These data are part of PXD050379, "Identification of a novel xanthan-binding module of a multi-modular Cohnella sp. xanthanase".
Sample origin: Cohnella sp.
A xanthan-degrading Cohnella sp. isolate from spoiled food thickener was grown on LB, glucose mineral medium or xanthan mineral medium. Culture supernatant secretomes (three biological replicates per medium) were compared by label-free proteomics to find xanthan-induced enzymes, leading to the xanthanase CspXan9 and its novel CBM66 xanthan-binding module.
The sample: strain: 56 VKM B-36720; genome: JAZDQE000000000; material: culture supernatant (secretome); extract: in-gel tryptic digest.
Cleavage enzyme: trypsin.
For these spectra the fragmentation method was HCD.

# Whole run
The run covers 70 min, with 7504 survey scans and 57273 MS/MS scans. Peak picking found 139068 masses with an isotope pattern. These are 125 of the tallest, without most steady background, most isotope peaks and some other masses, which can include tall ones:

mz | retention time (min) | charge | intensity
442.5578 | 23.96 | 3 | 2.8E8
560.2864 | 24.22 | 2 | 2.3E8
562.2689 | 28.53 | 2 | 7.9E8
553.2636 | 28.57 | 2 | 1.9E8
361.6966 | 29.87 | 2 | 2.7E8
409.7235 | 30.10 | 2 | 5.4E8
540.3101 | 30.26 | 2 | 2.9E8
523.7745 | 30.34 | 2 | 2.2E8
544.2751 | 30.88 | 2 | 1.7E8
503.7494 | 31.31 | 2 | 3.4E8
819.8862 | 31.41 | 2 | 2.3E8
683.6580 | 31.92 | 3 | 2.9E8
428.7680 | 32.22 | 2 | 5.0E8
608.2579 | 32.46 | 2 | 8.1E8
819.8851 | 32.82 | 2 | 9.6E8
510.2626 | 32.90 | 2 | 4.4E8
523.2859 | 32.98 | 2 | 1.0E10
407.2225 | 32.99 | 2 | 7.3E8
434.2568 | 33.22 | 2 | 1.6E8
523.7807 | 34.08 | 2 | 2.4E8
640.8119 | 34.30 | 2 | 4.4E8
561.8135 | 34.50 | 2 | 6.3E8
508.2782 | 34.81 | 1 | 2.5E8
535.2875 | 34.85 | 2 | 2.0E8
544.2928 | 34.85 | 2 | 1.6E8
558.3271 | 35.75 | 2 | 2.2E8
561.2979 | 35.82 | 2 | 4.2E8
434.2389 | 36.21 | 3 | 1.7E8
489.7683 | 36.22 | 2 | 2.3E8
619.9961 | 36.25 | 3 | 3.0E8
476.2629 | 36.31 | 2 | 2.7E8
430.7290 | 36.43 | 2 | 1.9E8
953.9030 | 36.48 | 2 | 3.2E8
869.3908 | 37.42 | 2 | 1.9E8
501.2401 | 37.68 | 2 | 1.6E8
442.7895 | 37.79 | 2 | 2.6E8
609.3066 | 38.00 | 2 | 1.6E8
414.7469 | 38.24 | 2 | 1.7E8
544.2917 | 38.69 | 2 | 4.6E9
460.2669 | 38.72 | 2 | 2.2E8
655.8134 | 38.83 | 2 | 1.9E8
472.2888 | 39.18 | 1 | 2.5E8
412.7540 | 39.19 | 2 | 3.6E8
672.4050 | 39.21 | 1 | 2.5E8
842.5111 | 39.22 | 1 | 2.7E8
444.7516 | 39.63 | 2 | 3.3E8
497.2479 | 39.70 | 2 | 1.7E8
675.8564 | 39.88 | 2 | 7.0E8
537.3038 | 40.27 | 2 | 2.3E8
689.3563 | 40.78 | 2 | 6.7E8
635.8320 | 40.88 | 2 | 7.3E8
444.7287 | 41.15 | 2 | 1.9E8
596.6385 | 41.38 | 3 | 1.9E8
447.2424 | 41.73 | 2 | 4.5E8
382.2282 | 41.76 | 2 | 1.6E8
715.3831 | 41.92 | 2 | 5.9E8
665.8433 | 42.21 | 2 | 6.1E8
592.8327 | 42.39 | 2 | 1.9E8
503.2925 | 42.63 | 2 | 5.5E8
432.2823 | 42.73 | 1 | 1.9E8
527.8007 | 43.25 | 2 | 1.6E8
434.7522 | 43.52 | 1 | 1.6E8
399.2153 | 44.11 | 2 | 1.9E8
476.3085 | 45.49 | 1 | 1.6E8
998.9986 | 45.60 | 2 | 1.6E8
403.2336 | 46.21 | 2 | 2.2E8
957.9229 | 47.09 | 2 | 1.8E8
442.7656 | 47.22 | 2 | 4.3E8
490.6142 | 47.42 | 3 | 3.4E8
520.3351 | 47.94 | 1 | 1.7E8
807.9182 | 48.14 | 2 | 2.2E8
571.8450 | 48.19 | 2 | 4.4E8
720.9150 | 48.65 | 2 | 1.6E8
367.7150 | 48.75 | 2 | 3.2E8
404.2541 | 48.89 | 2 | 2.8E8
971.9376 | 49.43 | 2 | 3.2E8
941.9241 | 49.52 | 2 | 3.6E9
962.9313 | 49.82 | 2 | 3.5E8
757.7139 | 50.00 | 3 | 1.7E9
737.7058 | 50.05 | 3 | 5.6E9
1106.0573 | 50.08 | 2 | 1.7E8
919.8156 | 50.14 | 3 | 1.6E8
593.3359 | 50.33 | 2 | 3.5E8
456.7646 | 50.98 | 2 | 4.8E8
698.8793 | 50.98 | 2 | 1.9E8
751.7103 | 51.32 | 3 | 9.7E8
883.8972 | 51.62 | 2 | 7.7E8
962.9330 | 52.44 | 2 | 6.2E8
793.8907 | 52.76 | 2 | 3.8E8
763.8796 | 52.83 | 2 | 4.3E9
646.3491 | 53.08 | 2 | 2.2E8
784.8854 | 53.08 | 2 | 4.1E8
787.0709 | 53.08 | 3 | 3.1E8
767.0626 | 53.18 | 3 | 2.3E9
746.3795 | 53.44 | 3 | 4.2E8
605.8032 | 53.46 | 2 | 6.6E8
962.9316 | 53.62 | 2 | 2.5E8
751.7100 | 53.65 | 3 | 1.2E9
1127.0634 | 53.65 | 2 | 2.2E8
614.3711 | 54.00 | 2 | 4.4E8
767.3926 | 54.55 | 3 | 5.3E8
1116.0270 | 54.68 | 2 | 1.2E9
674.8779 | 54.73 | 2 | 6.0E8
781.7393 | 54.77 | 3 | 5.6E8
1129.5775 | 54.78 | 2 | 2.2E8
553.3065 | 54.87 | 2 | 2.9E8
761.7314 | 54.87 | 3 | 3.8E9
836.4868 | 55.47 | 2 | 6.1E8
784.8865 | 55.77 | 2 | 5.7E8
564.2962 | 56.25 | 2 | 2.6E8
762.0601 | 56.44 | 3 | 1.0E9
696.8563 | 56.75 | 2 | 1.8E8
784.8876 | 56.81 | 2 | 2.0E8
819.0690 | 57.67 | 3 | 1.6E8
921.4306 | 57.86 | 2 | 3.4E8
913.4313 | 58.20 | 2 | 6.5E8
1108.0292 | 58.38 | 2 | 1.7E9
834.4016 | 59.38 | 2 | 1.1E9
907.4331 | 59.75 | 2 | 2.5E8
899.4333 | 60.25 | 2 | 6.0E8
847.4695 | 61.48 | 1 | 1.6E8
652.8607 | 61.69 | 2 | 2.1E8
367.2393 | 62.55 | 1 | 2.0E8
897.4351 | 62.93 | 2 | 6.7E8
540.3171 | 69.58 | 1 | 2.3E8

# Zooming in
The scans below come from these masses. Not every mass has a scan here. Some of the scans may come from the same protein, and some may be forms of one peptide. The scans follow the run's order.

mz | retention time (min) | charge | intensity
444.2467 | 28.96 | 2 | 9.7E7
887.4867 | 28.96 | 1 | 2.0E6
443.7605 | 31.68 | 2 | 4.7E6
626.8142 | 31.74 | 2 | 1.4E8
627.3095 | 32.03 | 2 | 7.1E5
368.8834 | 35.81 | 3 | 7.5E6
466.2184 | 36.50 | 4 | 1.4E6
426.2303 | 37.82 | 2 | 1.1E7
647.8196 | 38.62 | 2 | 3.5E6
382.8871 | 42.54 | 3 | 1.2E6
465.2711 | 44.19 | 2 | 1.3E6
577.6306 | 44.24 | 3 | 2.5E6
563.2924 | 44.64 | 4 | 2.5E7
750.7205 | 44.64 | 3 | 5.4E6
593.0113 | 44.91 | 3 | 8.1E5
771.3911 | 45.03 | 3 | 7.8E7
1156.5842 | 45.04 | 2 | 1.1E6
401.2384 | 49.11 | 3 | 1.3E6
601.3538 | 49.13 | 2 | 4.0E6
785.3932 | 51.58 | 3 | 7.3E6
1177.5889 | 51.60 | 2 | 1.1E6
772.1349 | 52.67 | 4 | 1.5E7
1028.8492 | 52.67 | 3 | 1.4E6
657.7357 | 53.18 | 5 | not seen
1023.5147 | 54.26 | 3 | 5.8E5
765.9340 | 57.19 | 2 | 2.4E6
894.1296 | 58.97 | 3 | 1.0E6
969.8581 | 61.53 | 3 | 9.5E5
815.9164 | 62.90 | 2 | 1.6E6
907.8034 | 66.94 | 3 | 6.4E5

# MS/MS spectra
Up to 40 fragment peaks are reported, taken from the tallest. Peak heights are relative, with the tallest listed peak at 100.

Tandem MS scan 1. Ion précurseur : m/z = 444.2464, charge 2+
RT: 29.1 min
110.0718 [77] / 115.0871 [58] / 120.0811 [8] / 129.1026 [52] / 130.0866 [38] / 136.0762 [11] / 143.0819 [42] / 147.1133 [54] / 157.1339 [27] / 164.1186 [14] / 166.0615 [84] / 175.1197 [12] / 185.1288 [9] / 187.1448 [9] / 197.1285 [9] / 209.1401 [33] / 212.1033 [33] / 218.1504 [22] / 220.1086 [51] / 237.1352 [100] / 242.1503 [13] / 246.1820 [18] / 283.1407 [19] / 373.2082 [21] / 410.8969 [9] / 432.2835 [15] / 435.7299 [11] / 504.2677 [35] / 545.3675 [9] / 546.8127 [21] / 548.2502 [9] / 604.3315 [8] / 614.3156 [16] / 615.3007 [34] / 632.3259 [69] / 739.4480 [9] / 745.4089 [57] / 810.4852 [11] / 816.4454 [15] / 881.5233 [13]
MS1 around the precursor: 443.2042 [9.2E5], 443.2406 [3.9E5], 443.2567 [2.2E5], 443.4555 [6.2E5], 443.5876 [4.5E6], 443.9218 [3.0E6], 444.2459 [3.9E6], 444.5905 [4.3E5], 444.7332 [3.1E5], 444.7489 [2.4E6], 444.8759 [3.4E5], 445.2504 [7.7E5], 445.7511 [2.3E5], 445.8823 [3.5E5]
ID: AAIQEEVK (99%)
Labelled peaks: a2 at 115.0871 | y1-H2O at 129.1026 | y1-NH3 at 130.0866 | b2 at 143.0819 | y1 at 147.1133 | int AI-CO at 157.1339 | int AI at 185.1288 | int IQ at 242.1503 | y2 at 246.1820 | y6²⁺ at 373.2082 | parent-NH3²⁺ at 435.7299 | y4 at 504.2677 | y5-H2O at 614.3156 | y5-NH3 at 615.3007 | y5 at 632.3259 | y6 at 745.4089 | y7 at 816.4454

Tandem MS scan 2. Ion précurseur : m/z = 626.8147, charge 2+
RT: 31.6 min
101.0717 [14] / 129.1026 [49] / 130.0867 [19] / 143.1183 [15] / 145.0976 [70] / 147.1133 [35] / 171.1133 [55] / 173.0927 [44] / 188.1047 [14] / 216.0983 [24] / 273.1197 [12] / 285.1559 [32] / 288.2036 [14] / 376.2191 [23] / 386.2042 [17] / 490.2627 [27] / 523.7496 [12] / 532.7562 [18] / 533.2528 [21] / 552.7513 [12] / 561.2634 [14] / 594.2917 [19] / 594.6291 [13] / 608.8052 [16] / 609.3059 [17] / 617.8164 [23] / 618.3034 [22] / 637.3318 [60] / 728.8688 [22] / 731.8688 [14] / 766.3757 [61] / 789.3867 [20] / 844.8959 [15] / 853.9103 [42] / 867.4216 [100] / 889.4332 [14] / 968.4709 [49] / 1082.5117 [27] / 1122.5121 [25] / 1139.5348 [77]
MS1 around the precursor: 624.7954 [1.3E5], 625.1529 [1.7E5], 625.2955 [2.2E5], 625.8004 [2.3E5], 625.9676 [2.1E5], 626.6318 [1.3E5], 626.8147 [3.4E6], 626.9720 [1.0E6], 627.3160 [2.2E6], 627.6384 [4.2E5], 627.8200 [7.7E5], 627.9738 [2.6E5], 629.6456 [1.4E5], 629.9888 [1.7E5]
ID: IGNTTEFNTQK (99%)
Labelled peaks: immonium Q at 101.0717 | y1-H2O at 129.1026 | y1-NH3 at 130.0867 | a2 at 143.1183 | y1 at 147.1133 | b2 at 171.1133 | int NT-CO at 188.1047 | int NT at 216.0983 | int GNT at 273.1197 | b3 at 285.1559 | y3 at 376.2191 | b4 at 386.2042 | y4 at 490.2627 | y9-H2O²⁺ at 532.7562 | y9-H2O²⁺ iso1 at 533.2528 | y10-H2O²⁺ at 561.2634 | parent-NH3²⁺ at 618.3034 | y5 at 637.3318 | y6 at 766.3757 | y7 at 867.4216 | y8 at 968.4709 | y9 at 1082.5117 | y10-NH3 at 1122.5121 | y10 at 1139.5348

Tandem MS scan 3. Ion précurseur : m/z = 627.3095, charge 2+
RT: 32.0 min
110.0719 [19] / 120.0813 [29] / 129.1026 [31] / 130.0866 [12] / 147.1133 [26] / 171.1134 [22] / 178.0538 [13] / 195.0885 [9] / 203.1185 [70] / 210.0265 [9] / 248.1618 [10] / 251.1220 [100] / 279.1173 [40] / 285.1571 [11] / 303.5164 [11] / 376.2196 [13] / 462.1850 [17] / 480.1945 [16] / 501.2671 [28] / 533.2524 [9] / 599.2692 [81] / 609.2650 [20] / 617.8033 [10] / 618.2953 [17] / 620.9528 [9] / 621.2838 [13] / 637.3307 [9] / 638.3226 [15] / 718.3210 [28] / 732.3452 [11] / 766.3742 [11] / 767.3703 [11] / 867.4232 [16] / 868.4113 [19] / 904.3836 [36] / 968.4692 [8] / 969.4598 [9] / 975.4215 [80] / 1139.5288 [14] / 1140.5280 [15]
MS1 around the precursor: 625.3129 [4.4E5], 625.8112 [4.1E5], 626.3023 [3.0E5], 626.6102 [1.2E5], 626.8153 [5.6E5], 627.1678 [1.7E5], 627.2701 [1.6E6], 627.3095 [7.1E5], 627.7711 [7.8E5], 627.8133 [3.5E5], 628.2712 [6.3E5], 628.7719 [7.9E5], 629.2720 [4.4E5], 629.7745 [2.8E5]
Compared with scan 2, this peptide measures about 0.99 Da heavier. Recurring here: that scan's b2, b3, y1 and y3. Moved by the same mass: that scan's y5 to 638.3226, y6 to 767.3703, y7 to 868.4113, y8 to 969.4598, y10 to 1140.5280.
ID: IGNTTEFN[Deamidated]TQK (90%)
Labelled peaks: immonium F at 120.0813 | y1-H2O at 129.1026 | y1-NH3 at 130.0866 | y1 at 147.1133 | b2 at 171.1134 | b3 at 285.1571 | y3 at 376.2196 | y9-H2O²⁺ at 533.2524 | b6-NH3 at 599.2692 | parent-H2O²⁺ at 618.2953 | y5-NH3 at 621.2838 | y5 at 638.3226 | y6 at 767.3703 | y7 at 868.4113 | y8 at 969.4598 | y10 at 1140.5280

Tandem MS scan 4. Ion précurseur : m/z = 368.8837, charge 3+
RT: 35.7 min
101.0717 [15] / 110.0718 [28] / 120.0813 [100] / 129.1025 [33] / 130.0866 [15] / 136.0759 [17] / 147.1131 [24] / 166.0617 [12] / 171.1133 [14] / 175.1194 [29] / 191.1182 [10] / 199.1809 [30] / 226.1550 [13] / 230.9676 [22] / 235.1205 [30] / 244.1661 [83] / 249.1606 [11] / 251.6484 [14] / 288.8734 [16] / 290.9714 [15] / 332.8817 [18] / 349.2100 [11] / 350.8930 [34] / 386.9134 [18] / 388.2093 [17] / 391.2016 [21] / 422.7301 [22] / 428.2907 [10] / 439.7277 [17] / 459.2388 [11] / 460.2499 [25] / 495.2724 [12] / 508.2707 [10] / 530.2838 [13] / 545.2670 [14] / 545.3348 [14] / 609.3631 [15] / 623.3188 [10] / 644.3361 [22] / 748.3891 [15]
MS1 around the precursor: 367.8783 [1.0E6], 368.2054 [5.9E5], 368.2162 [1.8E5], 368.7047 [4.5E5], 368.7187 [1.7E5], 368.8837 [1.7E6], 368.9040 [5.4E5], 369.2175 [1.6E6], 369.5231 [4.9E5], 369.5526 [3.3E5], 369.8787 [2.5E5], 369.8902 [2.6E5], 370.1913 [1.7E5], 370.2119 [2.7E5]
ID: LHHAAFALPK (99%)
Labelled peaks: immonium H at 110.0718 | immonium F at 120.0813 | y1-H2O at 129.1025 | y1-NH3 at 130.0866 | y1 at 147.1131 | y2-H2O at 226.1550 | y2 at 244.1661 | b3 at 388.2093 | y4 at 428.2907 | b5 at 530.2838 | b7 at 748.3891

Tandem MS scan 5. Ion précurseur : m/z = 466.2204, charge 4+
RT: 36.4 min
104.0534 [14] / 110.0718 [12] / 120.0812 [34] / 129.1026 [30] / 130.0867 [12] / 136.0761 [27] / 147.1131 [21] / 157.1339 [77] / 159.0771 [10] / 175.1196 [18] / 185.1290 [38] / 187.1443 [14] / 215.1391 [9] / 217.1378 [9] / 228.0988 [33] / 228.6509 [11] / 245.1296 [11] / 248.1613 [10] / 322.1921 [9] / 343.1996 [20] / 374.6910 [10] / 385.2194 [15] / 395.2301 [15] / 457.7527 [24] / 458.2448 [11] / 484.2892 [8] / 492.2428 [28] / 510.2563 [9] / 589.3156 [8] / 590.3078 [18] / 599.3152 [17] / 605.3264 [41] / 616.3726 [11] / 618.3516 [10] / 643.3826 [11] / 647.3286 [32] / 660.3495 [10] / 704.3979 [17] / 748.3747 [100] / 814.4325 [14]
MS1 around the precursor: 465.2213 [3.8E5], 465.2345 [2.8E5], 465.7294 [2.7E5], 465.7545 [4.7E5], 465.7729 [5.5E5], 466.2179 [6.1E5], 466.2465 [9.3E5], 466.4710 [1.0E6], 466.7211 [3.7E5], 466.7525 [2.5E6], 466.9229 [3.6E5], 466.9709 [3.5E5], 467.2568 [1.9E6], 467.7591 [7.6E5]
ID: IRDVDMAKEM[Oxidation]M[Oxidation]DFTK (40%) / IRDVDM[Oxidation]AKEM[Oxidation]MDFTK (30%) / IRDVDM[Oxidation]AKEMM[Oxidation]DFTK (25%)
Labelled peaks for the leading candidate: immonium M at 104.0534 | immonium F at 120.0812 | y1-H2O at 129.1026 | y1-NH3 at 130.0867 | y1 at 147.1131 | y2 at 248.1613 | b3 at 385.2194 | y3 at 395.2301 | b4 at 484.2892 | y4-H2O at 492.2428 | y4 at 510.2563 | b5 at 599.3152

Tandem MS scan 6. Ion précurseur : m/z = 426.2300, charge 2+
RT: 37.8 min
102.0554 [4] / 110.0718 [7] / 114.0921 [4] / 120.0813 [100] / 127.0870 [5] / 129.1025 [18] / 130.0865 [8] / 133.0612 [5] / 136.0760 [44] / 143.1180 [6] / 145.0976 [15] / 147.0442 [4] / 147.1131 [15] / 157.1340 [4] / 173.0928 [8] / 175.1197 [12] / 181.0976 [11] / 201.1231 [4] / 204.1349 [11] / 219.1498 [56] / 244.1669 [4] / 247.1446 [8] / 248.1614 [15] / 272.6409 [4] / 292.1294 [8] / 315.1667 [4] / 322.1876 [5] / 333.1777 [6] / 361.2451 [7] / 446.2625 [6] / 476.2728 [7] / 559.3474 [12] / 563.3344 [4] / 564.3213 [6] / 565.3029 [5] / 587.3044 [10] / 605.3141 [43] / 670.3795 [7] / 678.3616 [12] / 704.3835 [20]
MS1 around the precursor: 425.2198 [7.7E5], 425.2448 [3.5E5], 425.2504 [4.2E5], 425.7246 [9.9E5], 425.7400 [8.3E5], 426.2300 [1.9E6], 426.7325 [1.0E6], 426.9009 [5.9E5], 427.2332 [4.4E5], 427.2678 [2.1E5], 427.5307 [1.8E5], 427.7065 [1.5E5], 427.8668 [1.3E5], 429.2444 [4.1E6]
ID: FVEDLTK (99%)
Labelled peaks: immonium E at 102.0554 | immonium F at 120.0813 | y1-H2O at 129.1025 | y1-NH3 at 130.0865 | y1 at 147.1131 | a2 at 219.1498 | b2 at 247.1446 | y2 at 248.1614 | y3 at 361.2451 | y4 at 476.2728 | y5-H2O at 587.3044 | y5 at 605.3141 | y6 at 704.3835

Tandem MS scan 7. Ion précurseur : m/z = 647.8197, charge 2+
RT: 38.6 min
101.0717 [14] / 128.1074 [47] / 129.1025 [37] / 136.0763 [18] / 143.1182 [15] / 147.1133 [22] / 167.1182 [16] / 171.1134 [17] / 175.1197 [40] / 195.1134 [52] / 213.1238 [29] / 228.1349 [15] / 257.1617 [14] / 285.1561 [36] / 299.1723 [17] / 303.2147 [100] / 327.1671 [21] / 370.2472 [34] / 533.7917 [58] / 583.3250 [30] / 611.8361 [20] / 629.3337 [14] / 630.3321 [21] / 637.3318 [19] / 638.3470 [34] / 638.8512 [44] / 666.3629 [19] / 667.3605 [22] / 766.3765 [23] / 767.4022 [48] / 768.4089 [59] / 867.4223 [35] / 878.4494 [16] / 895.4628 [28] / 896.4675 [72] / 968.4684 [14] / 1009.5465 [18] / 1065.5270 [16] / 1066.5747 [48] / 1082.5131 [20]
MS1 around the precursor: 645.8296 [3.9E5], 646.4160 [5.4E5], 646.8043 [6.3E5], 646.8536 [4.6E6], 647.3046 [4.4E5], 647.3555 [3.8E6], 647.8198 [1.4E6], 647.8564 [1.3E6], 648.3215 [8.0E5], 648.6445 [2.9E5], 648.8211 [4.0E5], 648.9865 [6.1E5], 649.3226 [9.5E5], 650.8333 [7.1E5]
Relative to scan 2, the neutral mass is about 42.01 Da heavier. Recurring here: that scan's y1, y5, y6, y7, y8 and y9. Moved by the same mass: that scan's b2 to 213.1238, b3 to 327.1671.
ID: [Acetyl]-IGNTTEFNTQK (80%)
Labelled peaks: immonium Q at 101.0717 | a1 at 128.1074 | y1-H2O at 129.1025 | y1 at 147.1133 | b2-H2O at 195.1134 | b2 at 213.1238 | y2-H2O at 257.1617 | a3 at 299.1723 | b3 at 327.1671 | y5 at 637.3318 | y6 at 766.3765 | y7 at 867.4223 | y8 at 968.4684 | y9 at 1082.5131

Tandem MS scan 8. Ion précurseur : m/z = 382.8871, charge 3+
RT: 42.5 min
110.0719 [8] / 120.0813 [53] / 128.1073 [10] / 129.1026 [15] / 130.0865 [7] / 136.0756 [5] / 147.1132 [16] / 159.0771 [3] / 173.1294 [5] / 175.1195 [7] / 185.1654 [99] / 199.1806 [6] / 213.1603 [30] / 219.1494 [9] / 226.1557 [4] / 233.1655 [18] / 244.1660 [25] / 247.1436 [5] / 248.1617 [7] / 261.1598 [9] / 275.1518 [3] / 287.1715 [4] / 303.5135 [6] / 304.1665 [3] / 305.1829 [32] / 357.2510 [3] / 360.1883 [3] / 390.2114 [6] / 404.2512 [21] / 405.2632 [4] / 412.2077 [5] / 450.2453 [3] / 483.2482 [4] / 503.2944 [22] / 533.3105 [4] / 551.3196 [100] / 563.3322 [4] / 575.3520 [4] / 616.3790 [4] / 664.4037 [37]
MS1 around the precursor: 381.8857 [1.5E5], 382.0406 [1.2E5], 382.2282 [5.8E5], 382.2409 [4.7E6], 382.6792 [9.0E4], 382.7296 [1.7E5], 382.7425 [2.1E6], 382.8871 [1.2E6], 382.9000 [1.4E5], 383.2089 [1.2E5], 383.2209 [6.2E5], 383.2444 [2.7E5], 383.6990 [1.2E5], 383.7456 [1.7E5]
ID: [Acetyl]-LHHAAFALPK (45%)
Labelled peaks: immonium H at 110.0719 | immonium F at 120.0813 | a1 at 128.1073 | y1-H2O at 129.1026 | y1-NH3 at 130.0865 | y1 at 147.1132 | y2-H2O at 226.1557 | y2 at 244.1660 | b2-H2O at 275.1518 | y3 at 357.2510 | b6²⁺ at 360.1883 | b3-H2O at 412.2077 | b4-H2O at 483.2482 | y5 at 575.3520

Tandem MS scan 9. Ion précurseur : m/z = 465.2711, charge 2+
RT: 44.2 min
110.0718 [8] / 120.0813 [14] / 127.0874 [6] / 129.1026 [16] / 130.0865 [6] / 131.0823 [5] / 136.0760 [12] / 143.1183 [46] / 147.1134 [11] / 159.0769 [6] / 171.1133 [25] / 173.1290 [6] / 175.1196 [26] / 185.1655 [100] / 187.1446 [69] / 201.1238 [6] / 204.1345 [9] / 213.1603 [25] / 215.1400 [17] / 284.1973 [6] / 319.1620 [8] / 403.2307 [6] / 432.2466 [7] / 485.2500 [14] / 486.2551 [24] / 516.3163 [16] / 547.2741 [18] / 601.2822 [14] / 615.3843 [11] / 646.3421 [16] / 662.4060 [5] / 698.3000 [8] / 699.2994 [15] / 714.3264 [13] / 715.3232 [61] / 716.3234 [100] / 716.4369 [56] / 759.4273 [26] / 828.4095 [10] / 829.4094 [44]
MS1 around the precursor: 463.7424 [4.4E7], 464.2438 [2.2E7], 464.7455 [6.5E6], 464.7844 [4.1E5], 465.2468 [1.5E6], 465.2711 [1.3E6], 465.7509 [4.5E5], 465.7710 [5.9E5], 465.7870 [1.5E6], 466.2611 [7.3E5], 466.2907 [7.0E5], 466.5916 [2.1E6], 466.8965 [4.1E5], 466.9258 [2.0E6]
ID: AVLVDIDGK (99%)
Labelled peaks: y1-H2O at 129.1026 | y1-NH3 at 130.0865 | a2 at 143.1183 | y1 at 147.1134 | b2 at 171.1133 | y2 at 204.1345 | b3 at 284.1973 | y3 at 319.1620 | y4 at 432.2466 | y5 at 547.2741 | y6 at 646.3421 | y7 at 759.4273

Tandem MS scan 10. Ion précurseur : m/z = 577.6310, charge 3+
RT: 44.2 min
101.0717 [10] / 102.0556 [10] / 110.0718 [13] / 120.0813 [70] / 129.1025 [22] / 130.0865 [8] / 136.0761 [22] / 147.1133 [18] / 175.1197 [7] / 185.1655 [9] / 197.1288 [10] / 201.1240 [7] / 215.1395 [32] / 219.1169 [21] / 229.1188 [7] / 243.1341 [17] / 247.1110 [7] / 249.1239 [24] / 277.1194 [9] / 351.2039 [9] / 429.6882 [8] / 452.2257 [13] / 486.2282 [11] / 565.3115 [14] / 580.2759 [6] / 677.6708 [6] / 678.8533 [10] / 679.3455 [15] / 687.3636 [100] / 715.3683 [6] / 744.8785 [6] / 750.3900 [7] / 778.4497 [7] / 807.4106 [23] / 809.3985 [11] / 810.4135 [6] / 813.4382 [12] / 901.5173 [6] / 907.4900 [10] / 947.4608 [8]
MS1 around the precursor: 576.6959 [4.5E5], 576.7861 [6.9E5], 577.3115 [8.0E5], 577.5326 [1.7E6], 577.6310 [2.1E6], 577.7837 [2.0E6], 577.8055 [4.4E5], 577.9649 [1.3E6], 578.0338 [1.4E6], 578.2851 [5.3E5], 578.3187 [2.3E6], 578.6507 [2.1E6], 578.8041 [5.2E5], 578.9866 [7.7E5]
ID: LEDPRVDVQVNDGFK (99%)
Labelled peaks: immonium Q at 101.0717 | immonium E at 102.0556 | immonium F at 120.0813 | y1-H2O at 129.1025 | y1-NH3 at 130.0865 | y1 at 147.1133 | a2 at 215.1395 | b2 at 243.1341 | y3 at 351.2039 | y5 at 580.2759 | y12-NH3²⁺ at 678.8533 | y6 at 679.3455 | y12²⁺ at 687.3636 | y13²⁺ at 744.8785 | y7 at 807.4106 | y14²⁺ at 809.3985

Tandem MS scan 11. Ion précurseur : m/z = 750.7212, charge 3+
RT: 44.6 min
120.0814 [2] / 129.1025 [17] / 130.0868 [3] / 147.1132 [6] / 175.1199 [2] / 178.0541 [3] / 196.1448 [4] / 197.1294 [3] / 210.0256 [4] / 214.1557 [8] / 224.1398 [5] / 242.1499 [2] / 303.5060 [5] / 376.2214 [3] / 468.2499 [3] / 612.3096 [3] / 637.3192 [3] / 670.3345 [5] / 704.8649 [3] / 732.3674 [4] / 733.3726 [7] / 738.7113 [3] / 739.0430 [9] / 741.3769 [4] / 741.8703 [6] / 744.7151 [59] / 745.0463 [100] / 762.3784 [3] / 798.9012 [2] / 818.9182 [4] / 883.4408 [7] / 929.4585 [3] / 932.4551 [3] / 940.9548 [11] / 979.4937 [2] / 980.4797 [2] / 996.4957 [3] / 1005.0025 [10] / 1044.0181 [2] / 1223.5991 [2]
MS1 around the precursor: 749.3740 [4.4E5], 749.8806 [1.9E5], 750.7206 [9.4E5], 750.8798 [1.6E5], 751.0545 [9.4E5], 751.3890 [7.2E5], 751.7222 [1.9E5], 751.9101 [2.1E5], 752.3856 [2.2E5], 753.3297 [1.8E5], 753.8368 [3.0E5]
ID: QLKDEIDRIGNTTEFNTQK (99%)
Labelled peaks: immonium F at 120.0814 | y1-H2O at 129.1025 | y1-NH3 at 130.0868 | y1 at 147.1132 | a2 at 214.1557 | b2-H2O at 224.1398 | b2 at 242.1499 | y3 at 376.2214 | b4-NH3 at 468.2499 | y17³⁺ at 670.3345 | y12²⁺ at 704.8649 | parent-H2O³⁺ at 744.7151 | parent-NH3³⁺ at 745.0463 | y13²⁺ at 762.3784 | b14-NH3²⁺ at 798.9012 | y14²⁺ at 818.9182 | y15²⁺ at 883.4408 | b16-NH3²⁺ at 929.4585 | y16²⁺ at 940.9548 | b17-H2O²⁺ at 979.4937 | y17-NH3²⁺ at 996.4957 | y17²⁺ at 1005.0025

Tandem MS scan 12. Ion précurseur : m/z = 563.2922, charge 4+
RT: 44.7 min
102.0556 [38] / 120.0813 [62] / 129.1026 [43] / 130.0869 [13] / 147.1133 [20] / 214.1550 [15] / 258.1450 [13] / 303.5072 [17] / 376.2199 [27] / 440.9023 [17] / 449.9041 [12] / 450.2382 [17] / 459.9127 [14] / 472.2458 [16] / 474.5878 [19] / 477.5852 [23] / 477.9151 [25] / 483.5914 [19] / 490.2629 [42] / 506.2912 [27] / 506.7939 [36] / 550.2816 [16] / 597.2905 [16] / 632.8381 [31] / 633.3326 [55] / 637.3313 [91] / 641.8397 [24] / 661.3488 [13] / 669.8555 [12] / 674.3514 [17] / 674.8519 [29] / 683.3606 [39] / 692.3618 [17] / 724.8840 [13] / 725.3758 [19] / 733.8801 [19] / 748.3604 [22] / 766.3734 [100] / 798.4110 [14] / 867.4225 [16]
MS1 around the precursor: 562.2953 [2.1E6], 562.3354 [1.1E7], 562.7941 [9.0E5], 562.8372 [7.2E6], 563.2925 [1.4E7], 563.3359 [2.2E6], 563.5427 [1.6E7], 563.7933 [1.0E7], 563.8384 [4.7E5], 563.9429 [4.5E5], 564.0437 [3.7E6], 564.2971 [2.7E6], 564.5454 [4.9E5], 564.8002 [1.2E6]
Against scan 2, this peptide measures about 997.52 Da heavier. The peaks in common include that scan's y1, y3, y4, y5, y6 and y7.
ID: QLKDEIDRIGNTTEFNTQK (90%)
Labelled peaks: immonium E at 102.0556 | immonium F at 120.0813 | y1-H2O at 129.1026 | y1-NH3 at 130.0869 | y1 at 147.1133 | a2 at 214.1550 | y2-NH3 at 258.1450 | y3 at 376.2199 | y4 at 490.2629 | b5-NH3 at 597.2905 | b11-H2O²⁺ at 632.8381 | b11-NH3²⁺ at 633.3326 | y5 at 637.3313 | b11²⁺ at 641.8397 | b12-H2O²⁺ at 683.3606 | b12²⁺ at 692.3618 | b13-H2O²⁺ at 733.8801 | y6-H2O at 748.3604 | y6 at 766.3734 | b14-H2O²⁺ at 798.4110 | y7 at 867.4225

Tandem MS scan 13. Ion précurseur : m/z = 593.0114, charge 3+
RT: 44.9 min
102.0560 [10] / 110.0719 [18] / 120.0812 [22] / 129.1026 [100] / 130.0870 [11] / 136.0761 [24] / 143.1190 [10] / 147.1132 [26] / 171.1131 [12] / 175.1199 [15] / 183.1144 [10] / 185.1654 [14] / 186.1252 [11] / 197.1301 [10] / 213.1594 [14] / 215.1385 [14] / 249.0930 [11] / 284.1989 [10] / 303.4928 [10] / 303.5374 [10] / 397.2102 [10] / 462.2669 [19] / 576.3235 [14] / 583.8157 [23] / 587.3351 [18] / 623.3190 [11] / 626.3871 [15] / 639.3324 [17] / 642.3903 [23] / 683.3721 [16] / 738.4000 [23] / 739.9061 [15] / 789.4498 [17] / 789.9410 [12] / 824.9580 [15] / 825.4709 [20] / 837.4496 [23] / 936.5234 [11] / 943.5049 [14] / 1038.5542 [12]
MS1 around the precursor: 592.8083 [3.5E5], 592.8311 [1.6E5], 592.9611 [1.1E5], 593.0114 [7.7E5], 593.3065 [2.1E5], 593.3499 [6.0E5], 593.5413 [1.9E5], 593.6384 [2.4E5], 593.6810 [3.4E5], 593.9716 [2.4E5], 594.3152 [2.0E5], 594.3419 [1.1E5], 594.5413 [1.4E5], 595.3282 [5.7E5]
ID: KAVLVDIDGKVIEYSK (99%)
Labelled peaks: immonium E at 102.0560 | y1-H2O at 129.1026 | y1-NH3 at 130.0870 | immonium Y at 136.0761 | y1 at 147.1132 | b2-NH3 at 183.1144 | int AVL at 284.1989 | y3 at 397.2102 | y8²⁺ at 462.2669 | y10²⁺ at 576.3235 | parent-NH3³⁺ at 587.3351 | b6 at 626.3871 | y5 at 639.3324 | y12²⁺ at 683.3721 | y6 at 738.4000 | y13²⁺ at 739.9061 | y14²⁺ at 789.4498 | y15²⁺ at 824.9580 | y9 at 1038.5542

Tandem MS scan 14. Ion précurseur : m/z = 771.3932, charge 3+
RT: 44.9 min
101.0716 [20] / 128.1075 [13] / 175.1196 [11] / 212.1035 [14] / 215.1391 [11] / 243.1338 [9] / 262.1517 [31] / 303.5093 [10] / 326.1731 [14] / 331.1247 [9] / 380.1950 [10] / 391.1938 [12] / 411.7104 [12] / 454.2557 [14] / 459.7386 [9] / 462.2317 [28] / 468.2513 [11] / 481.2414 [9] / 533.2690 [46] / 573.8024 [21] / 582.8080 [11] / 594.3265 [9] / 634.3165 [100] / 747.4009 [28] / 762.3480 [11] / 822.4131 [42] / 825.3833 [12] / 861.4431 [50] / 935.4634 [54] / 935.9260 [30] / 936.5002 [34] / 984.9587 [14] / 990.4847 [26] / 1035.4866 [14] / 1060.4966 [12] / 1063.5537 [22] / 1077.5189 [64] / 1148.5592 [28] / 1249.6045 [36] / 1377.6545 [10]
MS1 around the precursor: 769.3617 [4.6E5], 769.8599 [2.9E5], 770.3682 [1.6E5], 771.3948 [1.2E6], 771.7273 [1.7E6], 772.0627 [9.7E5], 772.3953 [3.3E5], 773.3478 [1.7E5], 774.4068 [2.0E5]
ID: LEHTINNLQTASENLTAAESR (99%)
Labelled peaks: immonium Q at 101.0716 | y1 at 175.1196 | a2 at 215.1391 | b2 at 243.1338 | y2 at 262.1517 | int SEN at 331.1247 | b3 at 380.1950 | y3 at 391.1938 | b7²⁺ at 411.7104 | b8-NH3²⁺ at 459.7386 | y4 at 462.2317 | b8²⁺ at 468.2513 | b4 at 481.2414 | y5 at 533.2690 | b10-H2O²⁺ at 573.8024 | b10²⁺ at 582.8080 | b5 at 594.3265 | y6 at 634.3165 | y7 at 747.4009 | b7 at 822.4131 | y8 at 861.4431 | y9 at 990.4847 | y10-NH3 at 1060.4966 | b9 at 1063.5537 | y10 at 1077.5189 | y11 at 1148.5592 | y12 at 1249.6045 | y13 at 1377.6545

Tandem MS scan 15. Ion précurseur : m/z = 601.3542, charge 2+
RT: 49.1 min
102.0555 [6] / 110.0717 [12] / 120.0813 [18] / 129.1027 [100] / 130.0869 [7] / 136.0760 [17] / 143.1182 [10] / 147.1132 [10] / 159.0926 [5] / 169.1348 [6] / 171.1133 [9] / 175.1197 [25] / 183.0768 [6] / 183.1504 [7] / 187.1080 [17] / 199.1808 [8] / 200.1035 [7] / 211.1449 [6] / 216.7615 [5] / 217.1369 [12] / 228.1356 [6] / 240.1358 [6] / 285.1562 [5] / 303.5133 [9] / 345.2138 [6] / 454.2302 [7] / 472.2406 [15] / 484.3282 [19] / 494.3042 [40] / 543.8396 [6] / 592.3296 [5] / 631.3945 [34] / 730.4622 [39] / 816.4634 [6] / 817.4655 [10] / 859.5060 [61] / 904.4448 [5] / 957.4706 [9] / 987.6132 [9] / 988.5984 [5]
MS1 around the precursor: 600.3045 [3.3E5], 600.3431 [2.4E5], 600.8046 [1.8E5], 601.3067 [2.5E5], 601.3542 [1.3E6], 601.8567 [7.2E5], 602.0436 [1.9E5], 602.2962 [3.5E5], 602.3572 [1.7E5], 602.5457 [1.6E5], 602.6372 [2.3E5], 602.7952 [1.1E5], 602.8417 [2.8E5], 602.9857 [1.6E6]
ID: DVKEVFPIVR (99%)
Labelled peaks: immonium E at 102.0555 | immonium F at 120.0813 | y1 at 175.1197 | int PI-CO at 183.1504 | a2 at 187.1080 | int PI at 211.1449 | b4-H2O at 454.2302 | b4 at 472.2406 | y4 at 484.3282 | y8²⁺ at 494.3042 | y9²⁺ at 543.8396 | y5 at 631.3945 | y6 at 730.4622 | y7 at 859.5060

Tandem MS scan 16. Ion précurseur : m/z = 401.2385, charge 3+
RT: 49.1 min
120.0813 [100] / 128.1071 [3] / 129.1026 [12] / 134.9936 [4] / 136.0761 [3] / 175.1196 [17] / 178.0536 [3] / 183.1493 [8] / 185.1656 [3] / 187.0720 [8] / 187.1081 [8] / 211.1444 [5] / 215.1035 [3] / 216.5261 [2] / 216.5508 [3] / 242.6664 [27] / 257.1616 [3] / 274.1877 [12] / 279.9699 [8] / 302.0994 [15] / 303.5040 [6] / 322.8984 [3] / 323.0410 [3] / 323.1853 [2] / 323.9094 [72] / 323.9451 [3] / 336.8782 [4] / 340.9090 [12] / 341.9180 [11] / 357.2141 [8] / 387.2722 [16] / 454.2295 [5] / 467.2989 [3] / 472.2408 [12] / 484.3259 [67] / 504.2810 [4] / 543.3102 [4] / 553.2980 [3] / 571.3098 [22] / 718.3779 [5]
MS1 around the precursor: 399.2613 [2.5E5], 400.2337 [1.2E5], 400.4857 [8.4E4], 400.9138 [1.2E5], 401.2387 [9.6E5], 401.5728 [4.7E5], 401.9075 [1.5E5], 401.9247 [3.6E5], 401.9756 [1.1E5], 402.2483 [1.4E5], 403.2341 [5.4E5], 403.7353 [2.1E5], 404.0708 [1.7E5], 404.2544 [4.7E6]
The same neutral mass as scan 15, in a different charge state and at about the same time. Shared peaks include scan 15's b4, y1 and y4.
ID: DVKEVFPIVR (99%)
Labelled peaks: immonium F at 120.0813 | y1 at 175.1196 | int PI-CO at 183.1493 | a2 at 187.1081 | int PI at 211.1444 | b2 at 215.1035 | y4²⁺ at 242.6664 | y2-NH3 at 257.1616 | y2 at 274.1877 | int VKE at 357.2141 | y3 at 387.2722 | b4-H2O at 454.2295 | y4-NH3 at 467.2989 | b4 at 472.2408 | y4 at 484.3259 | int KEVF at 504.2810 | b5-H2O at 553.2980 | b5 at 571.3098 | b6 at 718.3779

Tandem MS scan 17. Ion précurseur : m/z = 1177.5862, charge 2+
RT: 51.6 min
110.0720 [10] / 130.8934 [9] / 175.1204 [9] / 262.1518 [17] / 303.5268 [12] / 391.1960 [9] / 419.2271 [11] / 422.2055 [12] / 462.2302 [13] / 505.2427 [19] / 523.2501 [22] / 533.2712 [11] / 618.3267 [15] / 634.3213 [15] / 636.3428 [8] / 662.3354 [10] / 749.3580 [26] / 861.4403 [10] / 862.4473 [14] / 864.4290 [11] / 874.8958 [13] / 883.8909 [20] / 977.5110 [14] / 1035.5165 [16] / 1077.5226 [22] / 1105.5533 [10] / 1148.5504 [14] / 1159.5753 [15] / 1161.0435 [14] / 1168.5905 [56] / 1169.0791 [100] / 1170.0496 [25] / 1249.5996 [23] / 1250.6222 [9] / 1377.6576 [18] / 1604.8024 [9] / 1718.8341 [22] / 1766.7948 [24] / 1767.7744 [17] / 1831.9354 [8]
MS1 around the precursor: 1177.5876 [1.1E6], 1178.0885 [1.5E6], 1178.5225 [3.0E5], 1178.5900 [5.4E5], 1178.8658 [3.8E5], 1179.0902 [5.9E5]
Against scan 14, this peptide measures about 42.00 Da heavier. Shared peaks include that scan's y4, y5, y6, y8, y10, y11, y12 and y13. Shifted by that mass: scan 14's b3 to 422.2055, b4 to 523.2501, b7 to 864.4290, b9 to 1105.5533.
ID: [Acetyl]-LEHTINNLQTASENLTAAESR (90%)
Labelled peaks: immonium H at 110.0720 | y1 at 175.1204 | y2 at 262.1518 | y3 at 391.1960 | b3 at 422.2055 | y4 at 462.2302 | b4-H2O at 505.2427 | b4 at 523.2501 | y5 at 533.2712 | b5-H2O at 618.3267 | y6 at 634.3213 | b5 at 636.3428 | y8 at 861.4403 | b7 at 864.4290 | b8 at 977.5110 | y19²⁺ at 1035.5165 | y10 at 1077.5226 | b9 at 1105.5533 | y11 at 1148.5504 | parent-H2O²⁺ at 1168.5905 | parent-NH3²⁺ at 1169.0791 | y12 at 1249.5996 | y13 at 1377.6576 | y15 at 1604.8024 | y16 at 1718.8341 | y17 at 1831.9354

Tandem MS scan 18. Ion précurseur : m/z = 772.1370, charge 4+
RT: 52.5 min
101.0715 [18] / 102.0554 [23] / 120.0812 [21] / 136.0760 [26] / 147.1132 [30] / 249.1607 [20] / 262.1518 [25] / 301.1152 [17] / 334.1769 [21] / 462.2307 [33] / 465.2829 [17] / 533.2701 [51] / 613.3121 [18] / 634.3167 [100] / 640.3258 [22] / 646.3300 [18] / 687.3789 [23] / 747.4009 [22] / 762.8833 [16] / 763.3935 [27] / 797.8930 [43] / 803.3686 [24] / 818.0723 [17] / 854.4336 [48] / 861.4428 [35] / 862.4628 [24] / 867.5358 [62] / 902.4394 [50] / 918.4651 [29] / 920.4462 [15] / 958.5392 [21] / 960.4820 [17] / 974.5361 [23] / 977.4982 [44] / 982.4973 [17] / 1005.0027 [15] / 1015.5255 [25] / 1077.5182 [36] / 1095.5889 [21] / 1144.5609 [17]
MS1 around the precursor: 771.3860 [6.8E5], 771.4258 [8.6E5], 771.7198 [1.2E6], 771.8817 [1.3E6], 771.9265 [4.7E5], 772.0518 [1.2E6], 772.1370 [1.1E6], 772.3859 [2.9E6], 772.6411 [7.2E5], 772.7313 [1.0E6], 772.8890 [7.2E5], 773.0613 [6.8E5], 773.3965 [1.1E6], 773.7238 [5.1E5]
ID: M[Oxidation]GAVQNRLEHTINNLQTASENLTAAESR at M+1 (85%)
Labelled peaks: immonium Q at 101.0715 | immonium E at 102.0554 | y2 at 262.1518 | y4 at 462.2307 | y5 at 533.2701 | y6 at 634.3167 | b17³⁺ at 646.3300 | y7 at 747.4009 | b14²⁺ at 797.8930 | b15²⁺ at 854.4336 | y8 at 861.4428 | b16²⁺ at 918.4651 | b17-NH3²⁺ at 960.4820 | y10 at 1077.5182

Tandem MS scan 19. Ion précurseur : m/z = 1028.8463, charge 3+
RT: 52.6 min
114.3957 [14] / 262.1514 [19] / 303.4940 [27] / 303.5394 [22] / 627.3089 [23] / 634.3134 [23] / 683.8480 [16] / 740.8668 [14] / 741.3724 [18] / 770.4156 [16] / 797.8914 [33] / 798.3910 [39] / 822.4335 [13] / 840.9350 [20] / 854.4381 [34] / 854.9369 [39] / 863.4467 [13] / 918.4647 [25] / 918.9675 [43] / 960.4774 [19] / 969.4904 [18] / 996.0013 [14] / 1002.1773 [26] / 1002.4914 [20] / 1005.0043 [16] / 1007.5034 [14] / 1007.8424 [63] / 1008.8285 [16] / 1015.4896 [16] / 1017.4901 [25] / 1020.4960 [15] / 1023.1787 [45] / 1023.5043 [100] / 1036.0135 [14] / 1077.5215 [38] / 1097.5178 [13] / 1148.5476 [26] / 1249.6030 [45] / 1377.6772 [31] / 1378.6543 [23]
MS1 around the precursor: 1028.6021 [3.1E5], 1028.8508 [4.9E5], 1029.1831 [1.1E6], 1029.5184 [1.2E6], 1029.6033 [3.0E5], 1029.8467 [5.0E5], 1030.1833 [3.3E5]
Compared with scan 14, the neutral mass is about 772.36 Da heavier. Shared peaks include scan 14's y2, y6, y10, y11, y12 and y13. Shifted by that mass, divided by the ion's charge: that scan's b2 to 1015.4896 (b9 here), b7²⁺ to 797.8914 (b14²⁺ here), b8²⁺ to 854.4381 (b15²⁺ here).
ID: M[Oxidation]GAVQNRLEHTINNLQTASENLTAAESR (90%)
Labelled peaks: y2 at 262.1514 | b11²⁺ at 627.3089 | y6 at 634.3134 | b12²⁺ at 683.8480 | b13²⁺ at 740.8668 | b13²⁺ iso1 at 741.3724 | b14²⁺ at 797.8914 | b14²⁺ iso1 at 798.3910 | b15²⁺ at 854.4381 | b15²⁺ iso1 at 854.9369 | b16²⁺ at 918.4647 | b16²⁺ iso1 at 918.9675 | b17-NH3²⁺ at 960.4774 | b18-NH3²⁺ at 996.0013 | b9 at 1015.4896 | parent-NH3³⁺ at 1023.1787 | parent-NH3³⁺ iso1 at 1023.5043 | y10 at 1077.5215 | y11 at 1148.5476 | y12 at 1249.6030 | y13 at 1377.6772

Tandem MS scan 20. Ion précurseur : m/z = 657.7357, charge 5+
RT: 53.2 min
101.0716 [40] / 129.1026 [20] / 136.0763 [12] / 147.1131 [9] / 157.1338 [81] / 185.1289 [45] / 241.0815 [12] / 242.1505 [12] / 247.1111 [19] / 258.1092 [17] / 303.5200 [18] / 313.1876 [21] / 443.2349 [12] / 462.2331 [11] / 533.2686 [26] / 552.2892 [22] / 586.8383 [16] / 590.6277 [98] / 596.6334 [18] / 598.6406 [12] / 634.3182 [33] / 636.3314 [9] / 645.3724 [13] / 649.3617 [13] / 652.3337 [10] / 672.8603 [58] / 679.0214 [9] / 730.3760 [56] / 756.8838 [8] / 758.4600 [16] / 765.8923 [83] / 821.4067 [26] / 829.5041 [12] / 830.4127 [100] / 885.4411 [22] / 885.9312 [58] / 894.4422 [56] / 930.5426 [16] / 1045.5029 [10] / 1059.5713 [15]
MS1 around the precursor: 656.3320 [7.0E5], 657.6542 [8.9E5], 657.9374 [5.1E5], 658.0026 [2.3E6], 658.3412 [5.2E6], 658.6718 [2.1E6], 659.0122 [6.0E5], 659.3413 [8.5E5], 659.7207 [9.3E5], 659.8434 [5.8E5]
ID: SKMGAVQNRLEHTINNLQTASENLTAAESR at M+1 (20%) / SKMGAVQNRLEHTIN[Deamidated]NLQTASENLTAAESR (10%) / SKMGAVQNRLEHTINN[Deamidated]LQTASENLTAAESR (10%) / SKMGAVQN[Deamidated]RLEHTINNLQTASENLTAAESR (5%)
Labelled peaks for the leading candidate: immonium Q at 101.0716 | y4 at 462.2331 | y5 at 533.2686 | b16³⁺ at 598.6406 | y6 at 634.3182 | b17³⁺ at 636.3314 | b18³⁺ at 679.0214 | y7-NH3 at 730.3760

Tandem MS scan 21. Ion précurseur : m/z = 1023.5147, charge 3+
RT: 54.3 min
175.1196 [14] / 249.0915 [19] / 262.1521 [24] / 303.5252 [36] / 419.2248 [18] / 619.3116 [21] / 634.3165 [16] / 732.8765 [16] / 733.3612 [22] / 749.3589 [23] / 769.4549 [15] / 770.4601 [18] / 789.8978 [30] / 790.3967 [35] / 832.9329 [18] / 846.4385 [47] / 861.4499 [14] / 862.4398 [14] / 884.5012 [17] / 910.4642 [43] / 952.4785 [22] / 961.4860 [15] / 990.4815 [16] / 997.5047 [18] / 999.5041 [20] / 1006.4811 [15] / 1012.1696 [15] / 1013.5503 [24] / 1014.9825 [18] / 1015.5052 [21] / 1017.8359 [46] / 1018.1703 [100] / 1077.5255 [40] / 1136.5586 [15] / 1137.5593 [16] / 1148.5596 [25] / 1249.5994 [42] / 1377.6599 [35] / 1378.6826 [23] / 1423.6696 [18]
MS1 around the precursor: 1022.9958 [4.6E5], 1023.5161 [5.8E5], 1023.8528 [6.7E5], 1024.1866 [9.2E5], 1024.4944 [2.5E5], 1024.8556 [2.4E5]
Compared with scan 19, this peptide measures about 15.99 Da lighter. Shared peaks include that scan's y2, y6, y10, y11, y12 and y13. Moved by the same mass, divided by the ion's charge: that scan's b9 to 999.5041, b11²⁺ to 619.3116, b13²⁺ to 732.8765, b14²⁺ to 789.8978, b15²⁺ to 846.4385.
ID: MGAVQNRLEHTINNLQTASENLTAAESR (99%)
Labelled peaks: y1 at 175.1196 | y2 at 262.1521 | b11²⁺ at 619.3116 | y6 at 634.3165 | b13²⁺ at 732.8765 | b14²⁺ at 789.8978 | b14²⁺ iso1 at 790.3967 | b15²⁺ at 846.4385 | y8 at 861.4499 | b16²⁺ at 910.4642 | b17-NH3²⁺ at 952.4785 | y9 at 990.4815 | b9 at 999.5041 | parent-NH3³⁺ at 1017.8359 | parent-NH3³⁺ iso1 at 1018.1703 | y10 at 1077.5255 | b10 at 1136.5586 | b10 iso1 at 1137.5593 | y11 at 1148.5596 | y12 at 1249.5994 | y13 at 1377.6599

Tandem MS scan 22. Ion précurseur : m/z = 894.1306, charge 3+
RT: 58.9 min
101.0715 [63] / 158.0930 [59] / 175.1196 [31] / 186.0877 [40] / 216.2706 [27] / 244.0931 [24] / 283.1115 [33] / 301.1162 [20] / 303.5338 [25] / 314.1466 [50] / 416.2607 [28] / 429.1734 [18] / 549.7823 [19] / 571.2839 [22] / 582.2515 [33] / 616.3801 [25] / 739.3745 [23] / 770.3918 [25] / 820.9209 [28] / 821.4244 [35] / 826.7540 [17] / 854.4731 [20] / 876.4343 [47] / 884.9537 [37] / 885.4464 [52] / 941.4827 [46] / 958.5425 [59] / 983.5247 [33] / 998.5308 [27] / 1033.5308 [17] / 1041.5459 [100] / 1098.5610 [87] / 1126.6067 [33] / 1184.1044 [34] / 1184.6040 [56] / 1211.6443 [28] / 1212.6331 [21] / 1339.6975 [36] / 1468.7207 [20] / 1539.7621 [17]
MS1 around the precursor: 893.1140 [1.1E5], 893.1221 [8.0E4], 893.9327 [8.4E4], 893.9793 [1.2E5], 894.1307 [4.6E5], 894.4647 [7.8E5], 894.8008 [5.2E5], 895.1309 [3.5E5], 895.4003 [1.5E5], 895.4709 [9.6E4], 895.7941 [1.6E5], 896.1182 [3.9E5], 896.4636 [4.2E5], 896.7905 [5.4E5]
ID: NAQDGISLIQTAEGALN[Deamidated]ETHSILQR (99%)
Labelled peaks: immonium Q at 101.0715 | a2 at 158.0930 | y1 at 175.1196 | b2 at 186.0877 | int QD at 244.0931 | int QDG at 301.1162 | b3 at 314.1466 | y3 at 416.2607 | b4 at 429.1734 | y9²⁺ at 549.7823 | b6-NH3 at 582.2515 | y5 at 616.3801 | y14²⁺ at 770.3918 | y15²⁺ at 820.9209 | y15²⁺ iso1 at 821.4244 | y7 at 854.4731 | y16-NH3²⁺ at 876.4343 | y16²⁺ at 884.9537 | y17²⁺ at 941.4827 | y8 at 983.5247 | y19²⁺ at 1041.5459 | y9 at 1098.5610 | y21²⁺ at 1126.6067 | y22²⁺ at 1184.1044 | y22²⁺ iso1 at 1184.6040 | y10 at 1211.6443 | b12 at 1212.6331 | y12 at 1339.6975 | y13 at 1468.7207 | y14 at 1539.7621

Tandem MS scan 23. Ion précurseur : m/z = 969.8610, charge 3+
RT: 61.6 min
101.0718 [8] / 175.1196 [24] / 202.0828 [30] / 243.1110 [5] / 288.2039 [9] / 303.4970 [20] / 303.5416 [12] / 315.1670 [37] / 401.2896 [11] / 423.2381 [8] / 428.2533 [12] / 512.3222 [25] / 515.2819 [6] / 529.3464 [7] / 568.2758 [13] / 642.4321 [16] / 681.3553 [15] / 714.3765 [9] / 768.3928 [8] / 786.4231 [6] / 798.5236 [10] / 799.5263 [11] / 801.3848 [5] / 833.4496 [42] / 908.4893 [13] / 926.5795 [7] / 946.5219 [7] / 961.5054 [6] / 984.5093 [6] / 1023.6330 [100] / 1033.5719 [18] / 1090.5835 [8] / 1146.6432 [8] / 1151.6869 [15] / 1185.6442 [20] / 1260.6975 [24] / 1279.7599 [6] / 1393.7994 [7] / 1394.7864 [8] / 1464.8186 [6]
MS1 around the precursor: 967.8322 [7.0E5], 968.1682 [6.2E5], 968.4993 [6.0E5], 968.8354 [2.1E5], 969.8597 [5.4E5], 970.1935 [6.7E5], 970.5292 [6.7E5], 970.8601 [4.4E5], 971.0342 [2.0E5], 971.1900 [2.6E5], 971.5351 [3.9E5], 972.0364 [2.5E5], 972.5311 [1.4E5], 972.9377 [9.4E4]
ID: SNILSQAAQAM[Oxidation]LAQANQQPQGVLQLLR (99%)
Labelled peaks: immonium Q at 101.0718 | y1 at 175.1196 | b2 at 202.0828 | int NQ at 243.1110 | y2 at 288.2039 | b3 at 315.1670 | y3 at 401.2896 | b4 at 428.2533 | y9²⁺ at 512.3222 | b5 at 515.2819 | y4 at 529.3464 | y5 at 642.4321 | b7 at 714.3765 | b8-NH3 at 768.3928 | y7 at 798.5236 | y8 at 926.5795 | b10 at 984.5093 | y9 at 1023.6330 | y10 at 1151.6869 | y11 at 1279.7599 | y12 at 1393.7994 | y13 at 1464.8186

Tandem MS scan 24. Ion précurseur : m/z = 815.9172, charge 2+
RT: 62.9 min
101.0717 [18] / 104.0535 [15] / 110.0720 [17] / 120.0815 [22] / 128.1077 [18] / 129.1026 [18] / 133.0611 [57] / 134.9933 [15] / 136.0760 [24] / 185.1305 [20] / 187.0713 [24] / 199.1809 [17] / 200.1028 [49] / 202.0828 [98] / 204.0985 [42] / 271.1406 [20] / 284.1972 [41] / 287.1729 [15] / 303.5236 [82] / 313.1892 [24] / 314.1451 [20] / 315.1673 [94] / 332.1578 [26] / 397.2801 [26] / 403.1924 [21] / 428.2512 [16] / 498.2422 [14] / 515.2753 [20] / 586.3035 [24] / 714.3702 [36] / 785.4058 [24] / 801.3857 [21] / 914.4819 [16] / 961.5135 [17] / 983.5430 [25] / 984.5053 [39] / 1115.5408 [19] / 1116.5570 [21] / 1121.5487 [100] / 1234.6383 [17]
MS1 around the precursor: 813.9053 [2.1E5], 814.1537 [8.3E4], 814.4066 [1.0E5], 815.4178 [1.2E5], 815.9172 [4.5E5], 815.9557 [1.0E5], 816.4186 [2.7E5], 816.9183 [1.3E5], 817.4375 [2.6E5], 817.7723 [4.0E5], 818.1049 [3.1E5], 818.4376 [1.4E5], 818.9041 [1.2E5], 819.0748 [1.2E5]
Relative to scan 23, this peptide measures about 1276.74 Da lighter. The peaks in common include that scan's b2, b3, b4, b5, b7 and b10.
ID: SNILSQAAQAMLAQAN (99%)
Labelled peaks: immonium Q at 101.0717 | immonium M at 104.0535 | y1 at 133.0611 | int LA at 185.1305 | y2-NH3 at 187.0713 | int QA at 200.1028 | b2 at 202.0828 | y2 at 204.0985 | int QAA at 271.1406 | a3 at 287.1729 | int LAQ at 313.1892 | y3-H2O at 314.1451 | b3 at 315.1673 | y3 at 332.1578 | y4 at 403.1924 | b4 at 428.2512 | b5 at 515.2753 | b7 at 714.3702 | b8 at 785.4058 | b10 at 984.5053 | b11 at 1115.5408 | y11 at 1116.5570

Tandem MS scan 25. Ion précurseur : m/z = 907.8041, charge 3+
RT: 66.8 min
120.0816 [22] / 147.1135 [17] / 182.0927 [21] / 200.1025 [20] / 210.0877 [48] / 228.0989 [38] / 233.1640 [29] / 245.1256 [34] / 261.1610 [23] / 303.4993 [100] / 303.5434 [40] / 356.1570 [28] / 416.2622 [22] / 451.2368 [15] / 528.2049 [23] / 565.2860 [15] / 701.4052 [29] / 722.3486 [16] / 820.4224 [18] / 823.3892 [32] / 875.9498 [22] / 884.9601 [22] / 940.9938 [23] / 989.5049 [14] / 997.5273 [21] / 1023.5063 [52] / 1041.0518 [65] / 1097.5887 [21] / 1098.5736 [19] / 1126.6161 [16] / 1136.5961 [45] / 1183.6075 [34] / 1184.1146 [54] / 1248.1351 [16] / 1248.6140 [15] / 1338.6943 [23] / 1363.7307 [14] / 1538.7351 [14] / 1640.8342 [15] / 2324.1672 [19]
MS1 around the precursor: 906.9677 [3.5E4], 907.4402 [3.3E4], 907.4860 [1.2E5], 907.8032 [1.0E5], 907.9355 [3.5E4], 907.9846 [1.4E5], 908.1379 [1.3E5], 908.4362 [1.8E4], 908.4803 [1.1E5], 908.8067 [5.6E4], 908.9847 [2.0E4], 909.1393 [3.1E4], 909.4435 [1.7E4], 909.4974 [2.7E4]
ID: [Acetyl]-NAQDGISLIQTAEGALNETHSILQR (40%)
Labelled peaks: a2 at 200.1025 | b2-H2O at 210.0877 | b2 at 228.0989 | b3 at 356.1570 | y3 at 416.2622 | b5 at 528.2049 | y15²⁺ at 820.4224 | b8-H2O at 823.3892 | y17²⁺ at 940.9938 | y18²⁺ at 997.5273 | y19²⁺ at 1041.0518

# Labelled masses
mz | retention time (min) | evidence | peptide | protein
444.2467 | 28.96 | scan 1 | AAIQEEVK | Flagellin (A0ABT6TU15)
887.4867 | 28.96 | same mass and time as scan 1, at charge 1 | AAIQEEVK | Flagellin (A0ABT6TU15)
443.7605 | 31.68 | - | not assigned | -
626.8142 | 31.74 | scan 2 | IGNTTEFNTQK | Flagellin (A0ABT6TU15)
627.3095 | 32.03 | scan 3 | IGNTTEFN[Deamidated]TQK | Flagellin (A0ABT6TU15)
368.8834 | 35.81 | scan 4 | LHHAAFALPK | speE
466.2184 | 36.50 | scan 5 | IRDVDMAKEM[Oxidation]M[Oxidation]DFTK (site uncertain) | Flagellin (A0ABT6TU15)
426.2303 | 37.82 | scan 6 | FVEDLTK | speE
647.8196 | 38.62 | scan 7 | [Acetyl]-IGNTTEFNTQK (uncertain) | Flagellin (A0ABT6TU15), if the peptide is right
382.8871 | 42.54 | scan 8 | [Acetyl]-LHHAAFALPK (only a guess) | speE, if the peptide is right
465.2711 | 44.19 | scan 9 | AVLVDIDGK | speE
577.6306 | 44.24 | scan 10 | LEDPRVDVQVNDGFK | speE
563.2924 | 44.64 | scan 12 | QLKDEIDRIGNTTEFNTQK | Flagellin (A0ABT6TU15)
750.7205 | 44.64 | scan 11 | QLKDEIDRIGNTTEFNTQK | Flagellin (A0ABT6TU15)
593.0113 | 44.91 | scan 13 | KAVLVDIDGKVIEYSK | speE
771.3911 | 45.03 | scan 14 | LEHTINNLQTASENLTAAESR | Flagellin (A0ABT6TU15)
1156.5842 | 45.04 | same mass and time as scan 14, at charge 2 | LEHTINNLQTASENLTAAESR | Flagellin (A0ABT6TU15)
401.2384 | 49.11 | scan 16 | DVKEVFPIVR | speE
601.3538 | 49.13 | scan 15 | DVKEVFPIVR | speE
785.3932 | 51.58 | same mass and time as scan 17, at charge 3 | [Acetyl]-LEHTINNLQTASENLTAAESR | Flagellin (A0ABT6TU15)
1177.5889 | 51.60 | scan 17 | [Acetyl]-LEHTINNLQTASENLTAAESR | Flagellin (A0ABT6TU15)
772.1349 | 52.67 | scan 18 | M[Oxidation]GAVQNRLEHTINNLQTASENLTAAESR at M+1 | Flagellin (A0ABT6TU15)
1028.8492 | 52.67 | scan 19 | M[Oxidation]GAVQNRLEHTINNLQTASENLTAAESR | Flagellin (A0ABT6TU15)
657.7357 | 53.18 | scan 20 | SKMGAVQNRLEHTINNLQTASENLTAAESR at M+1 (only a guess) | Flagellin (A0ABT6TU15), if the peptide is right
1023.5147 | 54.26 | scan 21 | MGAVQNRLEHTINNLQTASENLTAAESR | Flagellin (A0ABT6TU15)
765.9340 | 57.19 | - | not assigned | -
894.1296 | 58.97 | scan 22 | NAQDGISLIQTAEGALN[Deamidated]ETHSILQR | Flagellin (A0ABT6TU15)
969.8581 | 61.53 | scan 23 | SNILSQAAQAM[Oxidation]LAQANQQPQGVLQLLR | Flagellin (A0ABT6TU15)
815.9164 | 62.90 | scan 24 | SNILSQAAQAMLAQAN | Flagellin (A0ABT6TU15)
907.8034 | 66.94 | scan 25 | [Acetyl]-NAQDGISLIQTAEGALNETHSILQR (only a guess) | Flagellin (A0ABT6TU15), if the peptide is right

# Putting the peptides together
- Scans 1, 2, 3, 5, 11, 12, 14, 17, 18, 19, 21, 22, 23 and 24: 9 peptides of Flagellin (KB449_35815, A0ABT6TU15, Cohnella hashimotonis). These scans cover residues 65-89, 108-134 and 469-538 of its 538 residues. Scans 7, 20 and 25 may belong here too.
- Scans 4, 6, 9, 10, 13, 15 and 16: 6 peptides of Polyamine aminopropyltransferase (speE, A0ABT6TPU5, Cohnella hashimotonis). These scans cover residues 101-116, 126-140, 205-214 and 259-275 of its 275 residues. Scan 8 may belong here too.